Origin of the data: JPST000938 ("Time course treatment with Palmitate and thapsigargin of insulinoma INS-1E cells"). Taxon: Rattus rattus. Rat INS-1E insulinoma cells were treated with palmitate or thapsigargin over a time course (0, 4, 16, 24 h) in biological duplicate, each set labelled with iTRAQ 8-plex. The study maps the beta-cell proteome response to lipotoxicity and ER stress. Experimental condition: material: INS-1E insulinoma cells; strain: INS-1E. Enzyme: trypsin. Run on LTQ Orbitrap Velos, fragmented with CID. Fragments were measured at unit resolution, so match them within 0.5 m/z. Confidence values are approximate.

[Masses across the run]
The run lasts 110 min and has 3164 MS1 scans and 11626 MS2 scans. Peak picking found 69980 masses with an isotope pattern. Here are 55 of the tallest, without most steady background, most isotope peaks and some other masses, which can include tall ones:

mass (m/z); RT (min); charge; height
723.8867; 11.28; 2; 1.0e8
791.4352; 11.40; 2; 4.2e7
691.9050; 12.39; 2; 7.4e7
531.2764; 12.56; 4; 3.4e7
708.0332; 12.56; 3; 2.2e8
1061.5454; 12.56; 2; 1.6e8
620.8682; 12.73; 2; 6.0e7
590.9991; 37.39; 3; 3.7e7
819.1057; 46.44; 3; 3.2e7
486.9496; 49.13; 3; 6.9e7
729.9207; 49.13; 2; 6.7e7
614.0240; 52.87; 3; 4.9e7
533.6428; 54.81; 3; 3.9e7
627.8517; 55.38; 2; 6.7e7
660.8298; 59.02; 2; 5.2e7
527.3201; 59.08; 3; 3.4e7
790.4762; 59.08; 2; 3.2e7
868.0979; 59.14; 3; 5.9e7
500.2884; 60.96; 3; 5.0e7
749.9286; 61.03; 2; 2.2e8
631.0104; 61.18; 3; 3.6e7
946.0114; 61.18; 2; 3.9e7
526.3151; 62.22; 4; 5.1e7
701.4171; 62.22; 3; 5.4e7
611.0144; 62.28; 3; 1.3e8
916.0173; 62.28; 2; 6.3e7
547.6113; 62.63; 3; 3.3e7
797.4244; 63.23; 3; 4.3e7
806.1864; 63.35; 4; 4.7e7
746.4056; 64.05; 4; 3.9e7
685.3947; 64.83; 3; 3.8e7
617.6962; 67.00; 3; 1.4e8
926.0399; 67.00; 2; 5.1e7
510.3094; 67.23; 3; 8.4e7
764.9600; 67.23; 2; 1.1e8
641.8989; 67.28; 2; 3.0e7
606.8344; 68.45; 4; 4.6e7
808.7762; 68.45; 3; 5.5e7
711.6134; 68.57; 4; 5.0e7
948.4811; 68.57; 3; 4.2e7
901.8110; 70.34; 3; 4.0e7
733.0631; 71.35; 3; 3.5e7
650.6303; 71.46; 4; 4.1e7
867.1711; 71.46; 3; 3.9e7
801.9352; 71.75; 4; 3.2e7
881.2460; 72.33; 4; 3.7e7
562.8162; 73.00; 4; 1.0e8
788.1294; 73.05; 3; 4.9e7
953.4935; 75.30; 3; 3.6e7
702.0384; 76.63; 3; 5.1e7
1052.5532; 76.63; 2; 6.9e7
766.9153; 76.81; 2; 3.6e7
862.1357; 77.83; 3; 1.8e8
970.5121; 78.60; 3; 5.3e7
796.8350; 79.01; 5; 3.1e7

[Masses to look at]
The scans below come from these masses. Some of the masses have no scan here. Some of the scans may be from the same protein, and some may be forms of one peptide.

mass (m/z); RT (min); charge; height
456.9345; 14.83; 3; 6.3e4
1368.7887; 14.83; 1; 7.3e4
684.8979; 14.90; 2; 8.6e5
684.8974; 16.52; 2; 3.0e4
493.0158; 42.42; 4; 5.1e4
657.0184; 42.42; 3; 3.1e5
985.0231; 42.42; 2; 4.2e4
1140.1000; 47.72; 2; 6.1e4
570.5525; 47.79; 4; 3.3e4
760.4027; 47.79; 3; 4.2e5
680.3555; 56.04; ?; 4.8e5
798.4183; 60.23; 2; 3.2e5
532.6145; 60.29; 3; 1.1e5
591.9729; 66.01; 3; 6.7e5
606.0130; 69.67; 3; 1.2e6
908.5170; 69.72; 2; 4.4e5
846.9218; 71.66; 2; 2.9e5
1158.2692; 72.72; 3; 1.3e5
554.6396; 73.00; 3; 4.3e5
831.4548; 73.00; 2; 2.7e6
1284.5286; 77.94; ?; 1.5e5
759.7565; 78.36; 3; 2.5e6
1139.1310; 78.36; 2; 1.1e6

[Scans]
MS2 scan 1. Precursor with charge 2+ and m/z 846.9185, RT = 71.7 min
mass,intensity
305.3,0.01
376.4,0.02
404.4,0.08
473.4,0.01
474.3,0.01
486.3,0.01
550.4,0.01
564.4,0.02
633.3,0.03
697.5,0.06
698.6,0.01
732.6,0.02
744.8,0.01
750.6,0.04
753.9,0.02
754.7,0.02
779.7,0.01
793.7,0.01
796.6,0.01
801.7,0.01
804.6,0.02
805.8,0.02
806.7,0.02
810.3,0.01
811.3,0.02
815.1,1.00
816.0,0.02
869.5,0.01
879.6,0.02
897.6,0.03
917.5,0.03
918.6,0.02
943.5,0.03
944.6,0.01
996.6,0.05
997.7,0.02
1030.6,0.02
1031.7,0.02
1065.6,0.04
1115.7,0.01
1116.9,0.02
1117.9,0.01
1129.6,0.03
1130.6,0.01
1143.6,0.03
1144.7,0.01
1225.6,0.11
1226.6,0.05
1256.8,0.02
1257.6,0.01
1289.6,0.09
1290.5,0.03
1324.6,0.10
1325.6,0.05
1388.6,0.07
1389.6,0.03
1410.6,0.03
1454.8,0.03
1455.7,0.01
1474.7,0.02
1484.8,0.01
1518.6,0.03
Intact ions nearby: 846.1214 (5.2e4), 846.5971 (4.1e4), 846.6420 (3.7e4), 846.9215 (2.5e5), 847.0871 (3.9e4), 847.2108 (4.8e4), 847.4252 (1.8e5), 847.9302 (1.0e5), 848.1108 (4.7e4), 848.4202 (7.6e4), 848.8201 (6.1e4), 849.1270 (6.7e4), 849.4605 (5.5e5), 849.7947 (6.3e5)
Fragment annotation:
y5 697.5
y7 +FV 943.5
y9 +GE 1129.6
y10 +C(cam) 1289.6
b1 +(itraq8)-V 404.4
b4 +C(cam)GE 750.6
b5 +F 897.6
b6 +V 996.6
b7 +F 1143.6
b8 +L 1256.8
b5-H2O 879.6
y5 13C 698.6
y7 13C 944.6
b6 13C 997.7
y9 13C 1130.6
b7 13C 1144.7
b8 13C 1257.6
y10 13C 1290.5
Peptide: (itraq8)-VC(cam)GEFVFLM(ox)DR (prob. 99%)
Source protein: von Willebrand factor A domain-containing protein 5A (Vwa5a, Q75WE7, Rattus norvegicus)

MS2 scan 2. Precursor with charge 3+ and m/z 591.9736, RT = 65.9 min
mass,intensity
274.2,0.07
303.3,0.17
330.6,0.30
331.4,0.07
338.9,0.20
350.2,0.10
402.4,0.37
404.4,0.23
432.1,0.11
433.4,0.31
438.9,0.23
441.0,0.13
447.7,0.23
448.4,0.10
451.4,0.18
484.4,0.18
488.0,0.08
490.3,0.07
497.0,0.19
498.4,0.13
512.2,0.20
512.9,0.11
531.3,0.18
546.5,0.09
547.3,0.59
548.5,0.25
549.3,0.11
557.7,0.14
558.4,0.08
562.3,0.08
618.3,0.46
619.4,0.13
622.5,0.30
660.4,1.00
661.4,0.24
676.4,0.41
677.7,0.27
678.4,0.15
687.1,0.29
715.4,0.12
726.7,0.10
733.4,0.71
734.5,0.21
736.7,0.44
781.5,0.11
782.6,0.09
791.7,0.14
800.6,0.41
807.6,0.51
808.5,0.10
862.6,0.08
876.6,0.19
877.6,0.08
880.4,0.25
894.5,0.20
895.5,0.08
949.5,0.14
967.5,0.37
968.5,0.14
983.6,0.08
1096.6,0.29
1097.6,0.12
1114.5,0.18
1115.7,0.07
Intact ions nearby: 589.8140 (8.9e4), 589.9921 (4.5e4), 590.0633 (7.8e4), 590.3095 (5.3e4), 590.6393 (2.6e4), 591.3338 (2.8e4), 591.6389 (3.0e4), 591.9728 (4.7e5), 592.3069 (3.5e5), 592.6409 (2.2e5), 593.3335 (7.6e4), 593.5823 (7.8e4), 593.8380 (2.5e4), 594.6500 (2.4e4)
Fragment annotation:
y2 +QR 303.3
y3 +V 402.4
y4 +E 531.3
y5 +S 618.3
y6 +D 733.4
y7 +F 880.4
y7^2 441.0
y8 +S 967.5
y8^2 484.4
y9 +F 1114.5
y9^2 557.7
b1 +(itraq8)-Q 433.4
b2 +N 547.3
b2^2 274.2
b3 +L 660.4
b4 +F 807.6
b5 +S 894.5
b8^2 +FDS 622.5
b9^2 +E 687.1
b10^2 +V 736.7
b11^2 +Q 800.6
y6-H2O 715.4
y7-H2O 862.6
y8-H2O 949.5
y9-H2O 1096.6
b5-H2O 876.6
b11-H2O^2 791.7
b2 13C 548.5
y5 13C 619.4
b3 13C 661.4
y6 13C 734.5
b4 13C 808.5
b5-H2O 13C 877.6
b5 13C 895.5
y8 13C 968.5
y9-H2O 13C 1097.6
y9 13C 1115.7
Peptide: (itraq8)-QNLFSFDSEVQR (prob. 99%)
Source protein: Dedicator of cytokinesis 11 (Dock11, A0A0G2JV16, Rattus norvegicus)

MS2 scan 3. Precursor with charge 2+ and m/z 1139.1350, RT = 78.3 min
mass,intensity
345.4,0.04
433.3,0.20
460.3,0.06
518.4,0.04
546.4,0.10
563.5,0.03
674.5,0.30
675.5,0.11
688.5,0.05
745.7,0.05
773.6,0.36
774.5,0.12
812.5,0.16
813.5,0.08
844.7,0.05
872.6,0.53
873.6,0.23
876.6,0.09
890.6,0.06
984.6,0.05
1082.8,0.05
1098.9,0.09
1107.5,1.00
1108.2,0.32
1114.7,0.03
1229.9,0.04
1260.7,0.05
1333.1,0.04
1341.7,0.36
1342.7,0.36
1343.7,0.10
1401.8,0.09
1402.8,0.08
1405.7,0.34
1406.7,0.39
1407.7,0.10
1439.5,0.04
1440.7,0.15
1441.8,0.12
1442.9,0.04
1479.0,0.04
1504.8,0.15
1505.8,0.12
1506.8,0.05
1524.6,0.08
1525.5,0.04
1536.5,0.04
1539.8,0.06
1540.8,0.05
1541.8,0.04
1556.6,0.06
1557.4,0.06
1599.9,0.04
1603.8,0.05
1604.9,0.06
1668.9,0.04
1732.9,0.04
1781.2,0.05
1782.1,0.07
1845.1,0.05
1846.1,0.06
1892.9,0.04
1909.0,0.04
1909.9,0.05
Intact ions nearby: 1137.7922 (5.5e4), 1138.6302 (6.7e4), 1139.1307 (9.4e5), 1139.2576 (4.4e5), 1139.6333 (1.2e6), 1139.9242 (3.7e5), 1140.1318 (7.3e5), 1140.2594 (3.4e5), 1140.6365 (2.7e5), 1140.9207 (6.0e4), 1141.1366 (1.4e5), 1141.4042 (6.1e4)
Fragment annotation:
y7 876.6
y12 1405.7
y13 +V 1504.8
y14 +V 1603.8
y16 +LQ 1845.1
b1 +(itraq8)-Q 433.3
b2 +L 546.4
b3 +Q 674.5
b4 +V 773.6
b5 +V 872.6
b7 +PL 1082.8
b8 +F 1229.9
b10 +GD 1401.8
a2 518.4
a4 745.7
a5 844.7
b3 13C 675.5
b4 13C 774.5
b5 13C 873.6
b10 13C 1402.8
y13 13C 1505.8
y14 13C 1604.9
y16 13C 1846.1
Peptide: (itraq8)-QLQVVPLFGDM(ox)QIELAR (prob. 99%)
Source protein: Cytoplasmic FMR1-interacting protein (Cyfip2, A0A0G2JT63, Rattus norvegicus)

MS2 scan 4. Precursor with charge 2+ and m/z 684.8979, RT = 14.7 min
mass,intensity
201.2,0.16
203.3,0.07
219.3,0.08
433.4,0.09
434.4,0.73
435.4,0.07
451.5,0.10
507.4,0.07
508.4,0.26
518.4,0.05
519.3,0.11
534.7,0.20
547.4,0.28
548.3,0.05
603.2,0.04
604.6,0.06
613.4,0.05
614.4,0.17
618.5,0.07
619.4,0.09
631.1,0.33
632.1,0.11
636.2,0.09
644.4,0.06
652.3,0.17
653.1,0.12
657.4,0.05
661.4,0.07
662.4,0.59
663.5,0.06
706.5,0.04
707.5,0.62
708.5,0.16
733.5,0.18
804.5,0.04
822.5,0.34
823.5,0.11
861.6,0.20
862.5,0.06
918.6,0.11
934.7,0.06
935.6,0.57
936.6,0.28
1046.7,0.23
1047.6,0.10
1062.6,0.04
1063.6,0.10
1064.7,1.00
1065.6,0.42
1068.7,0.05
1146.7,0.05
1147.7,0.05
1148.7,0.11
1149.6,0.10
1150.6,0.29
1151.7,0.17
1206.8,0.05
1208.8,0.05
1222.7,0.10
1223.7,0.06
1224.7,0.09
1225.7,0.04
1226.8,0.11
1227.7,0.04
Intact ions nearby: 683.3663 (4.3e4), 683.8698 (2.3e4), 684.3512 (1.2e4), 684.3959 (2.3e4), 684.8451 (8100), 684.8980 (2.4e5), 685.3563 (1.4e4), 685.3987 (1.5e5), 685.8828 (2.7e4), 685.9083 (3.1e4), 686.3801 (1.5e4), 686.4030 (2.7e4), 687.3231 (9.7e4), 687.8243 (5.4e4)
Fragment annotation:
y1 +K(itraq8) 451.5
y2 +G 508.4
y4 +AQ 707.5
y5 +D 822.5
y6 +I 935.6
b1 +(itraq8)-E 434.4
b2 +I 547.4
b3 +D 662.4
b4 +A 733.5
b5 +Q 861.6
b6 +G 918.6
y1-H2O 433.4
y3-H2O 618.5
y3-NH3 619.4
y5-H2O 804.5
b3-H2O 644.4
a2 519.3
b1 13C 435.4
b2 13C 548.3
b3 13C 663.5
y4 13C 708.5
y5 13C 823.5
b5 13C 862.5
y6 13C 936.6
Peptide: (itraq8)-EIDAQGK(itraq8) (prob. 99%)
Source protein: Mitochondrial import receptor subunit TOM70 (Tomm70, Q75Q39, Rattus norvegicus)

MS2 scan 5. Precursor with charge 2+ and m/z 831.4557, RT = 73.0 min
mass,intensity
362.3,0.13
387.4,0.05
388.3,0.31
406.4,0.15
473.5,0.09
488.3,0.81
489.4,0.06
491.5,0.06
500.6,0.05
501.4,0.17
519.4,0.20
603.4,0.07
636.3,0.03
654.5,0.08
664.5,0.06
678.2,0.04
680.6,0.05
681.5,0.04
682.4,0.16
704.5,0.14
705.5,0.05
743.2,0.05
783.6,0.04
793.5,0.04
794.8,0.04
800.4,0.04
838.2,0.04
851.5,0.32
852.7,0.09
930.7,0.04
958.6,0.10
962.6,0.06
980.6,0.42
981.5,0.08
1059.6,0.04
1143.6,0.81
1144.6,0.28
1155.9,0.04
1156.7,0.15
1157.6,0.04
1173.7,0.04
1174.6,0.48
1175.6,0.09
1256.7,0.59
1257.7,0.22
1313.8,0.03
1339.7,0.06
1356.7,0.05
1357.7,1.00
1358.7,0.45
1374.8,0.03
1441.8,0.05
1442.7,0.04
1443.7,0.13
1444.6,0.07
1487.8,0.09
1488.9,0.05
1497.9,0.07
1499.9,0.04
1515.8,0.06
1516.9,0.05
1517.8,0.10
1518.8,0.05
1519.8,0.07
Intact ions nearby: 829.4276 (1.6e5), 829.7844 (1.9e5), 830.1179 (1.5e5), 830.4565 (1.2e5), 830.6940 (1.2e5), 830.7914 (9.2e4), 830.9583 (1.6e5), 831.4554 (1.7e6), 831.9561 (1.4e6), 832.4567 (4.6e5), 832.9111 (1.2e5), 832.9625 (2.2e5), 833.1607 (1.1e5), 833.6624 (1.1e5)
Fragment annotation:
y3 +VIR 387.4
y4 +T 488.3
y5 +D 603.4
y6 +T 704.5
y7 +F 851.5
y8 +E 980.6
y9 +Y 1143.6
y10 +I 1256.7
b1 +(itraq8)-T 406.4
b2 +I 519.4
b3 +Y 682.4
b5 +EF 958.6
b6 +T 1059.6
b7 +D 1174.6
b9 +TV 1374.8
b10 +I 1487.8
y8-H2O 962.6
b2-H2O 501.4
b3-H2O 664.5
b4-H2O 793.5
b7-H2O 1156.7
b9-H2O 1356.7
a2 491.5
a3 654.5
a4 783.6
y4 13C 489.4
y6 13C 705.5
y7 13C 852.7
y8 13C 981.5
y9 13C 1144.6
b7-H2O 13C 1157.6
b7 13C 1175.6
b10 13C 1488.9
Peptide: (itraq8)-TIYEFTDTVIR (prob. 99%)
Source protein: [Pyruvate dehydrogenase (acetyl-transferring)] kinase isozyme 1, mitochondrial (Pdk1, Q63065, Rattus norvegicus)

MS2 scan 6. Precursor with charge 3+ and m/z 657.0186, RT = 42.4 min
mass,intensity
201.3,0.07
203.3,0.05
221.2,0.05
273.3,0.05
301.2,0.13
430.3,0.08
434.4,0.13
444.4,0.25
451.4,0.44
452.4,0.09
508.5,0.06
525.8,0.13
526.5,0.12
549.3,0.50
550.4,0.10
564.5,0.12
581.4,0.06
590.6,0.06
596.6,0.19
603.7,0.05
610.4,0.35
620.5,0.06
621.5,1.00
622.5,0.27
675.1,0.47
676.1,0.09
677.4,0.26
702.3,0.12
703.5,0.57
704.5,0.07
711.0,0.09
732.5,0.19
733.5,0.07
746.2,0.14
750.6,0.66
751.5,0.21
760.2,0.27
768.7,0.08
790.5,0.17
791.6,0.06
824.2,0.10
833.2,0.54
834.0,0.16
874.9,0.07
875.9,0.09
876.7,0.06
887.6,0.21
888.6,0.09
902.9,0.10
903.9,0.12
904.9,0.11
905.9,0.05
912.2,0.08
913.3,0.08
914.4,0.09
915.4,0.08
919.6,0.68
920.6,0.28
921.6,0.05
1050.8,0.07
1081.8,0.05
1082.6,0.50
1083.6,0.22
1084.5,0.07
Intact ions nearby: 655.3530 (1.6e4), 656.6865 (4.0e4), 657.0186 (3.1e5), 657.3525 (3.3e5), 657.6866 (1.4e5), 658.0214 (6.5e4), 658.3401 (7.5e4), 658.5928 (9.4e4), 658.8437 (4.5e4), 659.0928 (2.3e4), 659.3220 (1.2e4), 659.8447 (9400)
Fragment annotation:
y1 +K(itraq8) 451.4
y2 +L 564.5
y3 +G 621.5
y4 +E 750.6
y5 +H 887.6
y5^2 444.4
y6 +Y 1050.8
y6^2 525.8
y7^2 +E 590.6
y9^2 +QI 711.0
y10^2 +D 768.7
b1 +(itraq8)-E 434.4
b2 +D 549.3
b3 +Q 677.4
b4 +I 790.5
b5 +E 919.6
b6 +Y 1082.6
b7^2 +H 610.4
b8^2 +E 675.1
b9^2 +G 703.5
y4-H2O 732.5
y7-H2O^2 581.4
y1 13C 452.4
b2 13C 550.4
y3 13C 622.5
y4 13C 751.5
b4 13C 791.6
y5 13C 888.6
b5 13C 920.6
b6 13C 1083.6
Peptide: (itraq8)-EDQIEYHEGLK(itraq8) (prob. 99%)
Source protein: Dedicator of cytokinesis 11 (Dock11, A0A0G2JV16, Rattus norvegicus)

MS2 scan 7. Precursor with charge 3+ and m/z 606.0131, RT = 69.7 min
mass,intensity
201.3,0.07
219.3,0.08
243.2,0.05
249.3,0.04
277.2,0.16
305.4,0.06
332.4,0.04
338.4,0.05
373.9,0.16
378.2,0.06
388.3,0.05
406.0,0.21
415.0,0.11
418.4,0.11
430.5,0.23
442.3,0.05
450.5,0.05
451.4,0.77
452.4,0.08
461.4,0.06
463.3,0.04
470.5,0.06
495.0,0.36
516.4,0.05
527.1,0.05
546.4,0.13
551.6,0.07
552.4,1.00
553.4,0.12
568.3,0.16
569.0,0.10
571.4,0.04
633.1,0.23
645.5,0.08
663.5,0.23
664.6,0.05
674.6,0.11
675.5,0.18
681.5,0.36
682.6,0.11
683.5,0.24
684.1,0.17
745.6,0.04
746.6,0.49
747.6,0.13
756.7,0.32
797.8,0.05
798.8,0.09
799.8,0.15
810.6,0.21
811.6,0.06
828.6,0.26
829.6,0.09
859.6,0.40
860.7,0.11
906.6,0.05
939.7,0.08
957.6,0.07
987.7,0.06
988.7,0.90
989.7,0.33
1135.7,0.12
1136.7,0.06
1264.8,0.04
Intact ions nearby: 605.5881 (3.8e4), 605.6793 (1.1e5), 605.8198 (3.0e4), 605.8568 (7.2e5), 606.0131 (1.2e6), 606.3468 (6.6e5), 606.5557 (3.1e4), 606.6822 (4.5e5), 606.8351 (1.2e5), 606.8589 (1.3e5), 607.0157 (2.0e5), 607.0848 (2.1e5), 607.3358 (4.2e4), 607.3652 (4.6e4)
Fragment annotation:
y1 +K(itraq8) 451.4
y2 +T 552.4
y3 +E 681.5
y4 +F 828.6
y4^2 415.0
y5 +E 957.6
y7^2 +AL 571.4
b1 +(itraq8)-L 418.4
b2 +Q 546.4
b3 +E 675.5
b4 +A 746.6
b4^2 373.9
b5 +L 859.6
b5^2 430.5
b6 +E 988.7
b6^2 495.0
b7 +F 1135.7
b7^2 568.3
b8 +E 1264.8
b8^2 633.1
b9^2 +T 683.5
y3-H2O 663.5
y4-H2O 810.6
y5-H2O^2 470.5
y6-H2O^2 527.1
b9-H2O^2 674.6
y1 13C 452.4
y2 13C 553.4
y3 13C 682.6
b4 13C 747.6
y4 13C 829.6
b5 13C 860.7
b6 13C 989.7
b7 13C 1136.7
Peptide: (itraq8)-LQEALEFETK(itraq8) (prob. 99%)
Source protein: Dachshund family transcription factor 1 (Dach1, F1M0Y6, Rattus norvegicus)

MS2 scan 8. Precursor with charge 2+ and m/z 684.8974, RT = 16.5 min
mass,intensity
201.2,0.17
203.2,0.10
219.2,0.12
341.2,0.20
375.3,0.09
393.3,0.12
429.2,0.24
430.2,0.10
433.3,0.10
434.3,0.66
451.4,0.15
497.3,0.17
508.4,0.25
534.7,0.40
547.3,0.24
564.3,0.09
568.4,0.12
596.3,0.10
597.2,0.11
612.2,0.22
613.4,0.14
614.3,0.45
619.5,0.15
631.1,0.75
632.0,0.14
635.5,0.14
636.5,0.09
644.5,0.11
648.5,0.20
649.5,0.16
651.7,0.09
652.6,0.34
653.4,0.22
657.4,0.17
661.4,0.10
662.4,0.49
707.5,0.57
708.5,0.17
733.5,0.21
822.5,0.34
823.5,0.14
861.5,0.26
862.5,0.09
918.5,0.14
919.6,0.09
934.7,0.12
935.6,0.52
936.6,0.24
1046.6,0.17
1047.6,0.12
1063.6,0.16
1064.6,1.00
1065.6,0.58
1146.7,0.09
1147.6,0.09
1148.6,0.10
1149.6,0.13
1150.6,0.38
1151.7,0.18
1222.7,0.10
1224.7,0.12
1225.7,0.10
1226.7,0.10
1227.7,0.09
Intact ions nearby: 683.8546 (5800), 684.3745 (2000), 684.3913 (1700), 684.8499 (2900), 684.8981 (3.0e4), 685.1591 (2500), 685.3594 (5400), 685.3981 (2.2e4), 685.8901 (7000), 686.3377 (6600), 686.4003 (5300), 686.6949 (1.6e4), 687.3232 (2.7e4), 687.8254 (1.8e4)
Same precursor as scan 4, but 2 min later. Shared peaks include scan 4's b4, b5, b6, y1, y2, y4, y5 and y6.
Fragment annotation:
y1 +K(itraq8) 451.4
y2 +G 508.4
y4 +AQ 707.5
y5 +D 822.5
y6 +I 935.6
b1 +(itraq8)-E 434.3
b2 +I 547.3
b3 +D 662.4
b4 +A 733.5
b5 +Q 861.5
b6 +G 918.5
y1-H2O 433.3
b3-H2O 644.5
y4 13C 708.5
y5 13C 823.5
b5 13C 862.5
b6 13C 919.6
y6 13C 936.6
Peptide: (itraq8)-EIDAQGK(itraq8) (prob. 99%)
Source protein: Mitochondrial import receptor subunit TOM70 (Tomm70, Q75Q39, Rattus norvegicus)

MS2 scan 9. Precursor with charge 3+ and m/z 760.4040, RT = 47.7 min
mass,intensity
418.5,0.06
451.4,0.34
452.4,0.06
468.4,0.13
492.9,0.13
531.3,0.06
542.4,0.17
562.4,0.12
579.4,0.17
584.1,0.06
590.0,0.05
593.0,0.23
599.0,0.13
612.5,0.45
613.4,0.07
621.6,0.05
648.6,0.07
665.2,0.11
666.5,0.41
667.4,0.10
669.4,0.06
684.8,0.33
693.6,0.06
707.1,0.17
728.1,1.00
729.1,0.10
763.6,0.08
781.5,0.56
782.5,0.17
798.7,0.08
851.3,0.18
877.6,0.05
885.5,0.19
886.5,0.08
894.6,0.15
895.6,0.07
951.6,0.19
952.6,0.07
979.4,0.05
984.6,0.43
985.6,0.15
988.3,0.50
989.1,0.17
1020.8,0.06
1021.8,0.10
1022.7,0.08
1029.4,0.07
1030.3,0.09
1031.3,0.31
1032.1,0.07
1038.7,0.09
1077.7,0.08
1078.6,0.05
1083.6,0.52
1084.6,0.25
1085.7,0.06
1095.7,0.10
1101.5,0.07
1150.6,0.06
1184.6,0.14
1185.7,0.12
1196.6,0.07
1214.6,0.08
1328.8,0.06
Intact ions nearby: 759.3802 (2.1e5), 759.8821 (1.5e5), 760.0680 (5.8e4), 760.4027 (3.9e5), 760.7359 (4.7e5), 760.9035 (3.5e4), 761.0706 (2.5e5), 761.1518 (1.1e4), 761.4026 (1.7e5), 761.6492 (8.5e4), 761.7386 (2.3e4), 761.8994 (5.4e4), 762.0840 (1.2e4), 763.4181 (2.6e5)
Fragment annotation:
y1 +K(itraq8) 451.4
y2 +Q 579.4
y3 +S 666.5
y4 +D 781.5
y5 +L 894.6
y6 +G 951.6
y7 +S 1038.7
y8 +G 1095.7
y9 +T 1196.6
y9^2 599.0
b1 +(itraq8)-Y 468.4
b3 +SN 669.4
b5 +SE 885.5
b6 +V 984.6
b6^2 492.9
b7 +V 1083.6
b7^2 542.4
b8 +T 1184.6
b8^2 593.0
b9^2 +G 621.6
b10 +S 1328.8
b10^2 665.2
b11^2 +G 693.6
b14^2 +LDS 851.3
y2-NH3 562.4
y5-NH3 877.6
y8-H2O 1077.7
y9-H2O^2 590.0
b9-H2O^2 612.5
b11-H2O^2 684.8
y1 13C 452.4
y3 13C 667.4
y4 13C 782.5
b5 13C 886.5
y5 13C 895.6
y6 13C 952.6
b6 13C 985.6
b7 13C 1084.6
b8 13C 1185.7
Peptide: (itraq8)-YSNSEVVTGSGLDSQK(itraq8) (prob. 99%)
Source protein: Cytoplasmic FMR1-interacting protein (Cyfip2, A0A0G2JT63, Rattus norvegicus)

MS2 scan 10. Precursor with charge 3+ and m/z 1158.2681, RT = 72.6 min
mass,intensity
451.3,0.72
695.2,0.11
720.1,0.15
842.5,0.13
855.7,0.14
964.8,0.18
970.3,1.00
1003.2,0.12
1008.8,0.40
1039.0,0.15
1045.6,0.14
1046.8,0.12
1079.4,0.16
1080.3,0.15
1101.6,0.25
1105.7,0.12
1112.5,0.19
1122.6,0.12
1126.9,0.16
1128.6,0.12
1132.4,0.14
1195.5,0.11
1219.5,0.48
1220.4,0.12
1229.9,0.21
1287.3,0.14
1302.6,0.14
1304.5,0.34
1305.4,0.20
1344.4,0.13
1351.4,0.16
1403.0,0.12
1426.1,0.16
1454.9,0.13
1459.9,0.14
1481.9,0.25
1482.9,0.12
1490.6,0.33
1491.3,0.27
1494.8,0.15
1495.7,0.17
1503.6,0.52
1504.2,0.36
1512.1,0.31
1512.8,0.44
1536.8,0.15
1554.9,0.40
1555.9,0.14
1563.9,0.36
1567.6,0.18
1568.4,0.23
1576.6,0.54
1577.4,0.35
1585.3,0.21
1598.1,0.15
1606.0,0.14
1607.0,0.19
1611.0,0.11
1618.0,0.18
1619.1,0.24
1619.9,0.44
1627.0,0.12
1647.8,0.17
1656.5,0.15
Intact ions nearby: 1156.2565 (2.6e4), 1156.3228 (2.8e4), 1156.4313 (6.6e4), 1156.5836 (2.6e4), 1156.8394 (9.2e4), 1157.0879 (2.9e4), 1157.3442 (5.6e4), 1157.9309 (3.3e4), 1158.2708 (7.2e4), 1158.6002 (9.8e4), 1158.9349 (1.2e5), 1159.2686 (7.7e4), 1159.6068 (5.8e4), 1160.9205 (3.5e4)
Fragment annotation: -
Peptide: none found

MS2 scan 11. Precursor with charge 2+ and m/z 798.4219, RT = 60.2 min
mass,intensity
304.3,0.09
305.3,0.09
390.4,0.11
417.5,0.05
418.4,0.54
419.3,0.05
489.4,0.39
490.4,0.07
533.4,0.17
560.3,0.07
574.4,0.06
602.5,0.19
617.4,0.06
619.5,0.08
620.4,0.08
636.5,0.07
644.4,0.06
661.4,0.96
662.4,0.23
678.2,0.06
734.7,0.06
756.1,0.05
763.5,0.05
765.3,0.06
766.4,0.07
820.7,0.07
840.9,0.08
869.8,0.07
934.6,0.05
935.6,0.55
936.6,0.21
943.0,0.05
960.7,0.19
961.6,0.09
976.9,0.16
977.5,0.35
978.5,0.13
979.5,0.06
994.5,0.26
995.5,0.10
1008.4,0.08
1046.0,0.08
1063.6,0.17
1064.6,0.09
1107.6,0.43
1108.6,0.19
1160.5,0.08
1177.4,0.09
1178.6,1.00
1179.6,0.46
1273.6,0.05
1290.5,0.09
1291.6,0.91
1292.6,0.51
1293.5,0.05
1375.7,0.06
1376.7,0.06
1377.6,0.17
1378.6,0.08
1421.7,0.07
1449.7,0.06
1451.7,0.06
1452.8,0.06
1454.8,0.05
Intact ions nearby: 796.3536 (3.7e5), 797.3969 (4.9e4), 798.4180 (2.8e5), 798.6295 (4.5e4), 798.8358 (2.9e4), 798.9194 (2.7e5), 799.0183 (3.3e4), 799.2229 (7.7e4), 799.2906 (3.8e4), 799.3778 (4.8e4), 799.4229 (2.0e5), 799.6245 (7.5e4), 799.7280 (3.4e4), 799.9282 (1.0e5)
Fragment annotation:
y2 +ER 304.3
y5 +AGQ 560.3
y6 +T 661.4
y8 +W(diox)D 994.5
y9 +I 1107.6
y10 +A 1178.6
b1 +(itraq8)-L 418.4
b3 +AI 602.5
b4 +W(diox) 820.7
b5 +D 935.6
b10 1421.7
y6-NH3 644.4
y10-H2O 1160.5
a1 390.4
a3 574.4
b2 or y4 489.4
b1 13C 419.3
y6 13C 662.4
b5 13C 936.6
y8 13C 995.5
y9 13C 1108.6
y10 13C 1179.6
Peptide: (itraq8)-LAIW(diox)DTAGQER (prob. 90%)
Source protein: Ras-related protein Rab-18 (Rab18, Q5EB77, Rattus norvegicus) (or a close relative)

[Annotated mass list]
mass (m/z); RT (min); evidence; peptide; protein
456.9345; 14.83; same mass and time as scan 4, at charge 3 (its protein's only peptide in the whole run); (itraq8)-EIDAQGK(itraq8); Tomm70 (rests on one peptide)
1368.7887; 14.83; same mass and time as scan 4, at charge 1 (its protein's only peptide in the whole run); (itraq8)-EIDAQGK(itraq8); Tomm70 (rests on one peptide)
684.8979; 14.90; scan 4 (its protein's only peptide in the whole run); (itraq8)-EIDAQGK(itraq8); Tomm70 (rests on one peptide)
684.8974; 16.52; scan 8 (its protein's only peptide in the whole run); (itraq8)-EIDAQGK(itraq8); Tomm70 (rests on one peptide)
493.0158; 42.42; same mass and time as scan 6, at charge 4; (itraq8)-EDQIEYHEGLK(itraq8); Dock11
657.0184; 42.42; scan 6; (itraq8)-EDQIEYHEGLK(itraq8); Dock11
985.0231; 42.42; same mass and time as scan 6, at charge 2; (itraq8)-EDQIEYHEGLK(itraq8); Dock11
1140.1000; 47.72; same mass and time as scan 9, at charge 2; (itraq8)-YSNSEVVTGSGLDSQK(itraq8); Cyfip2
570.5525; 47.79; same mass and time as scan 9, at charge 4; (itraq8)-YSNSEVVTGSGLDSQK(itraq8); Cyfip2
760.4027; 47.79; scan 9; (itraq8)-YSNSEVVTGSGLDSQK(itraq8); Cyfip2
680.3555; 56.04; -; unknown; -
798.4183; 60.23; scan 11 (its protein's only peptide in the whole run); (itraq8)-LAIW(diox)DTAGQER; Rab18 (or a close relative) (rests on one peptide)
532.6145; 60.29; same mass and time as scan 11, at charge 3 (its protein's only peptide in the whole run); (itraq8)-LAIW(diox)DTAGQER; Rab18 (or a close relative) (rests on one peptide)
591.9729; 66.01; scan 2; (itraq8)-QNLFSFDSEVQR; Dock11
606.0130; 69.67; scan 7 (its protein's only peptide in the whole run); (itraq8)-LQEALEFETK(itraq8); Dach1 (rests on one peptide)
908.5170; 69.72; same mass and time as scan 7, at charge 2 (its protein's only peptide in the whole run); (itraq8)-LQEALEFETK(itraq8); Dach1 (rests on one peptide)
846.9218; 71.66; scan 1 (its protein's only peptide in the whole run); (itraq8)-VC(cam)GEFVFLM(ox)DR; Vwa5a (rests on one peptide)
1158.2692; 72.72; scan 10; unknown; -
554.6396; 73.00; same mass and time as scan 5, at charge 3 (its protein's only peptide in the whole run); (itraq8)-TIYEFTDTVIR; Pdk1 (rests on one peptide)
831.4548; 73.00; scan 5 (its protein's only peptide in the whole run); (itraq8)-TIYEFTDTVIR; Pdk1 (rests on one peptide)
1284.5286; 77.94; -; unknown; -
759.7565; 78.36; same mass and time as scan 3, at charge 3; (itraq8)-QLQVVPLFGDM(ox)QIELAR; Cyfip2
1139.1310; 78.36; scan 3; (itraq8)-QLQVVPLFGDM(ox)QIELAR; Cyfip2

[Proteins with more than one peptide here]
- Scans 2 and 6: 2 peptides of Dedicator of cytokinesis 11 (Dock11, A0A0G2JV16, Rattus norvegicus). These scans cover residues 335-346 and 2020-2030 of its 2086 residues.
- Scans 3 and 9: 2 peptides of Cytoplasmic FMR1-interacting protein (Cyfip2, A0A0G2JT63, Rattus norvegicus). These scans cover residues 301-317 and 366-381 of its 1278 residues.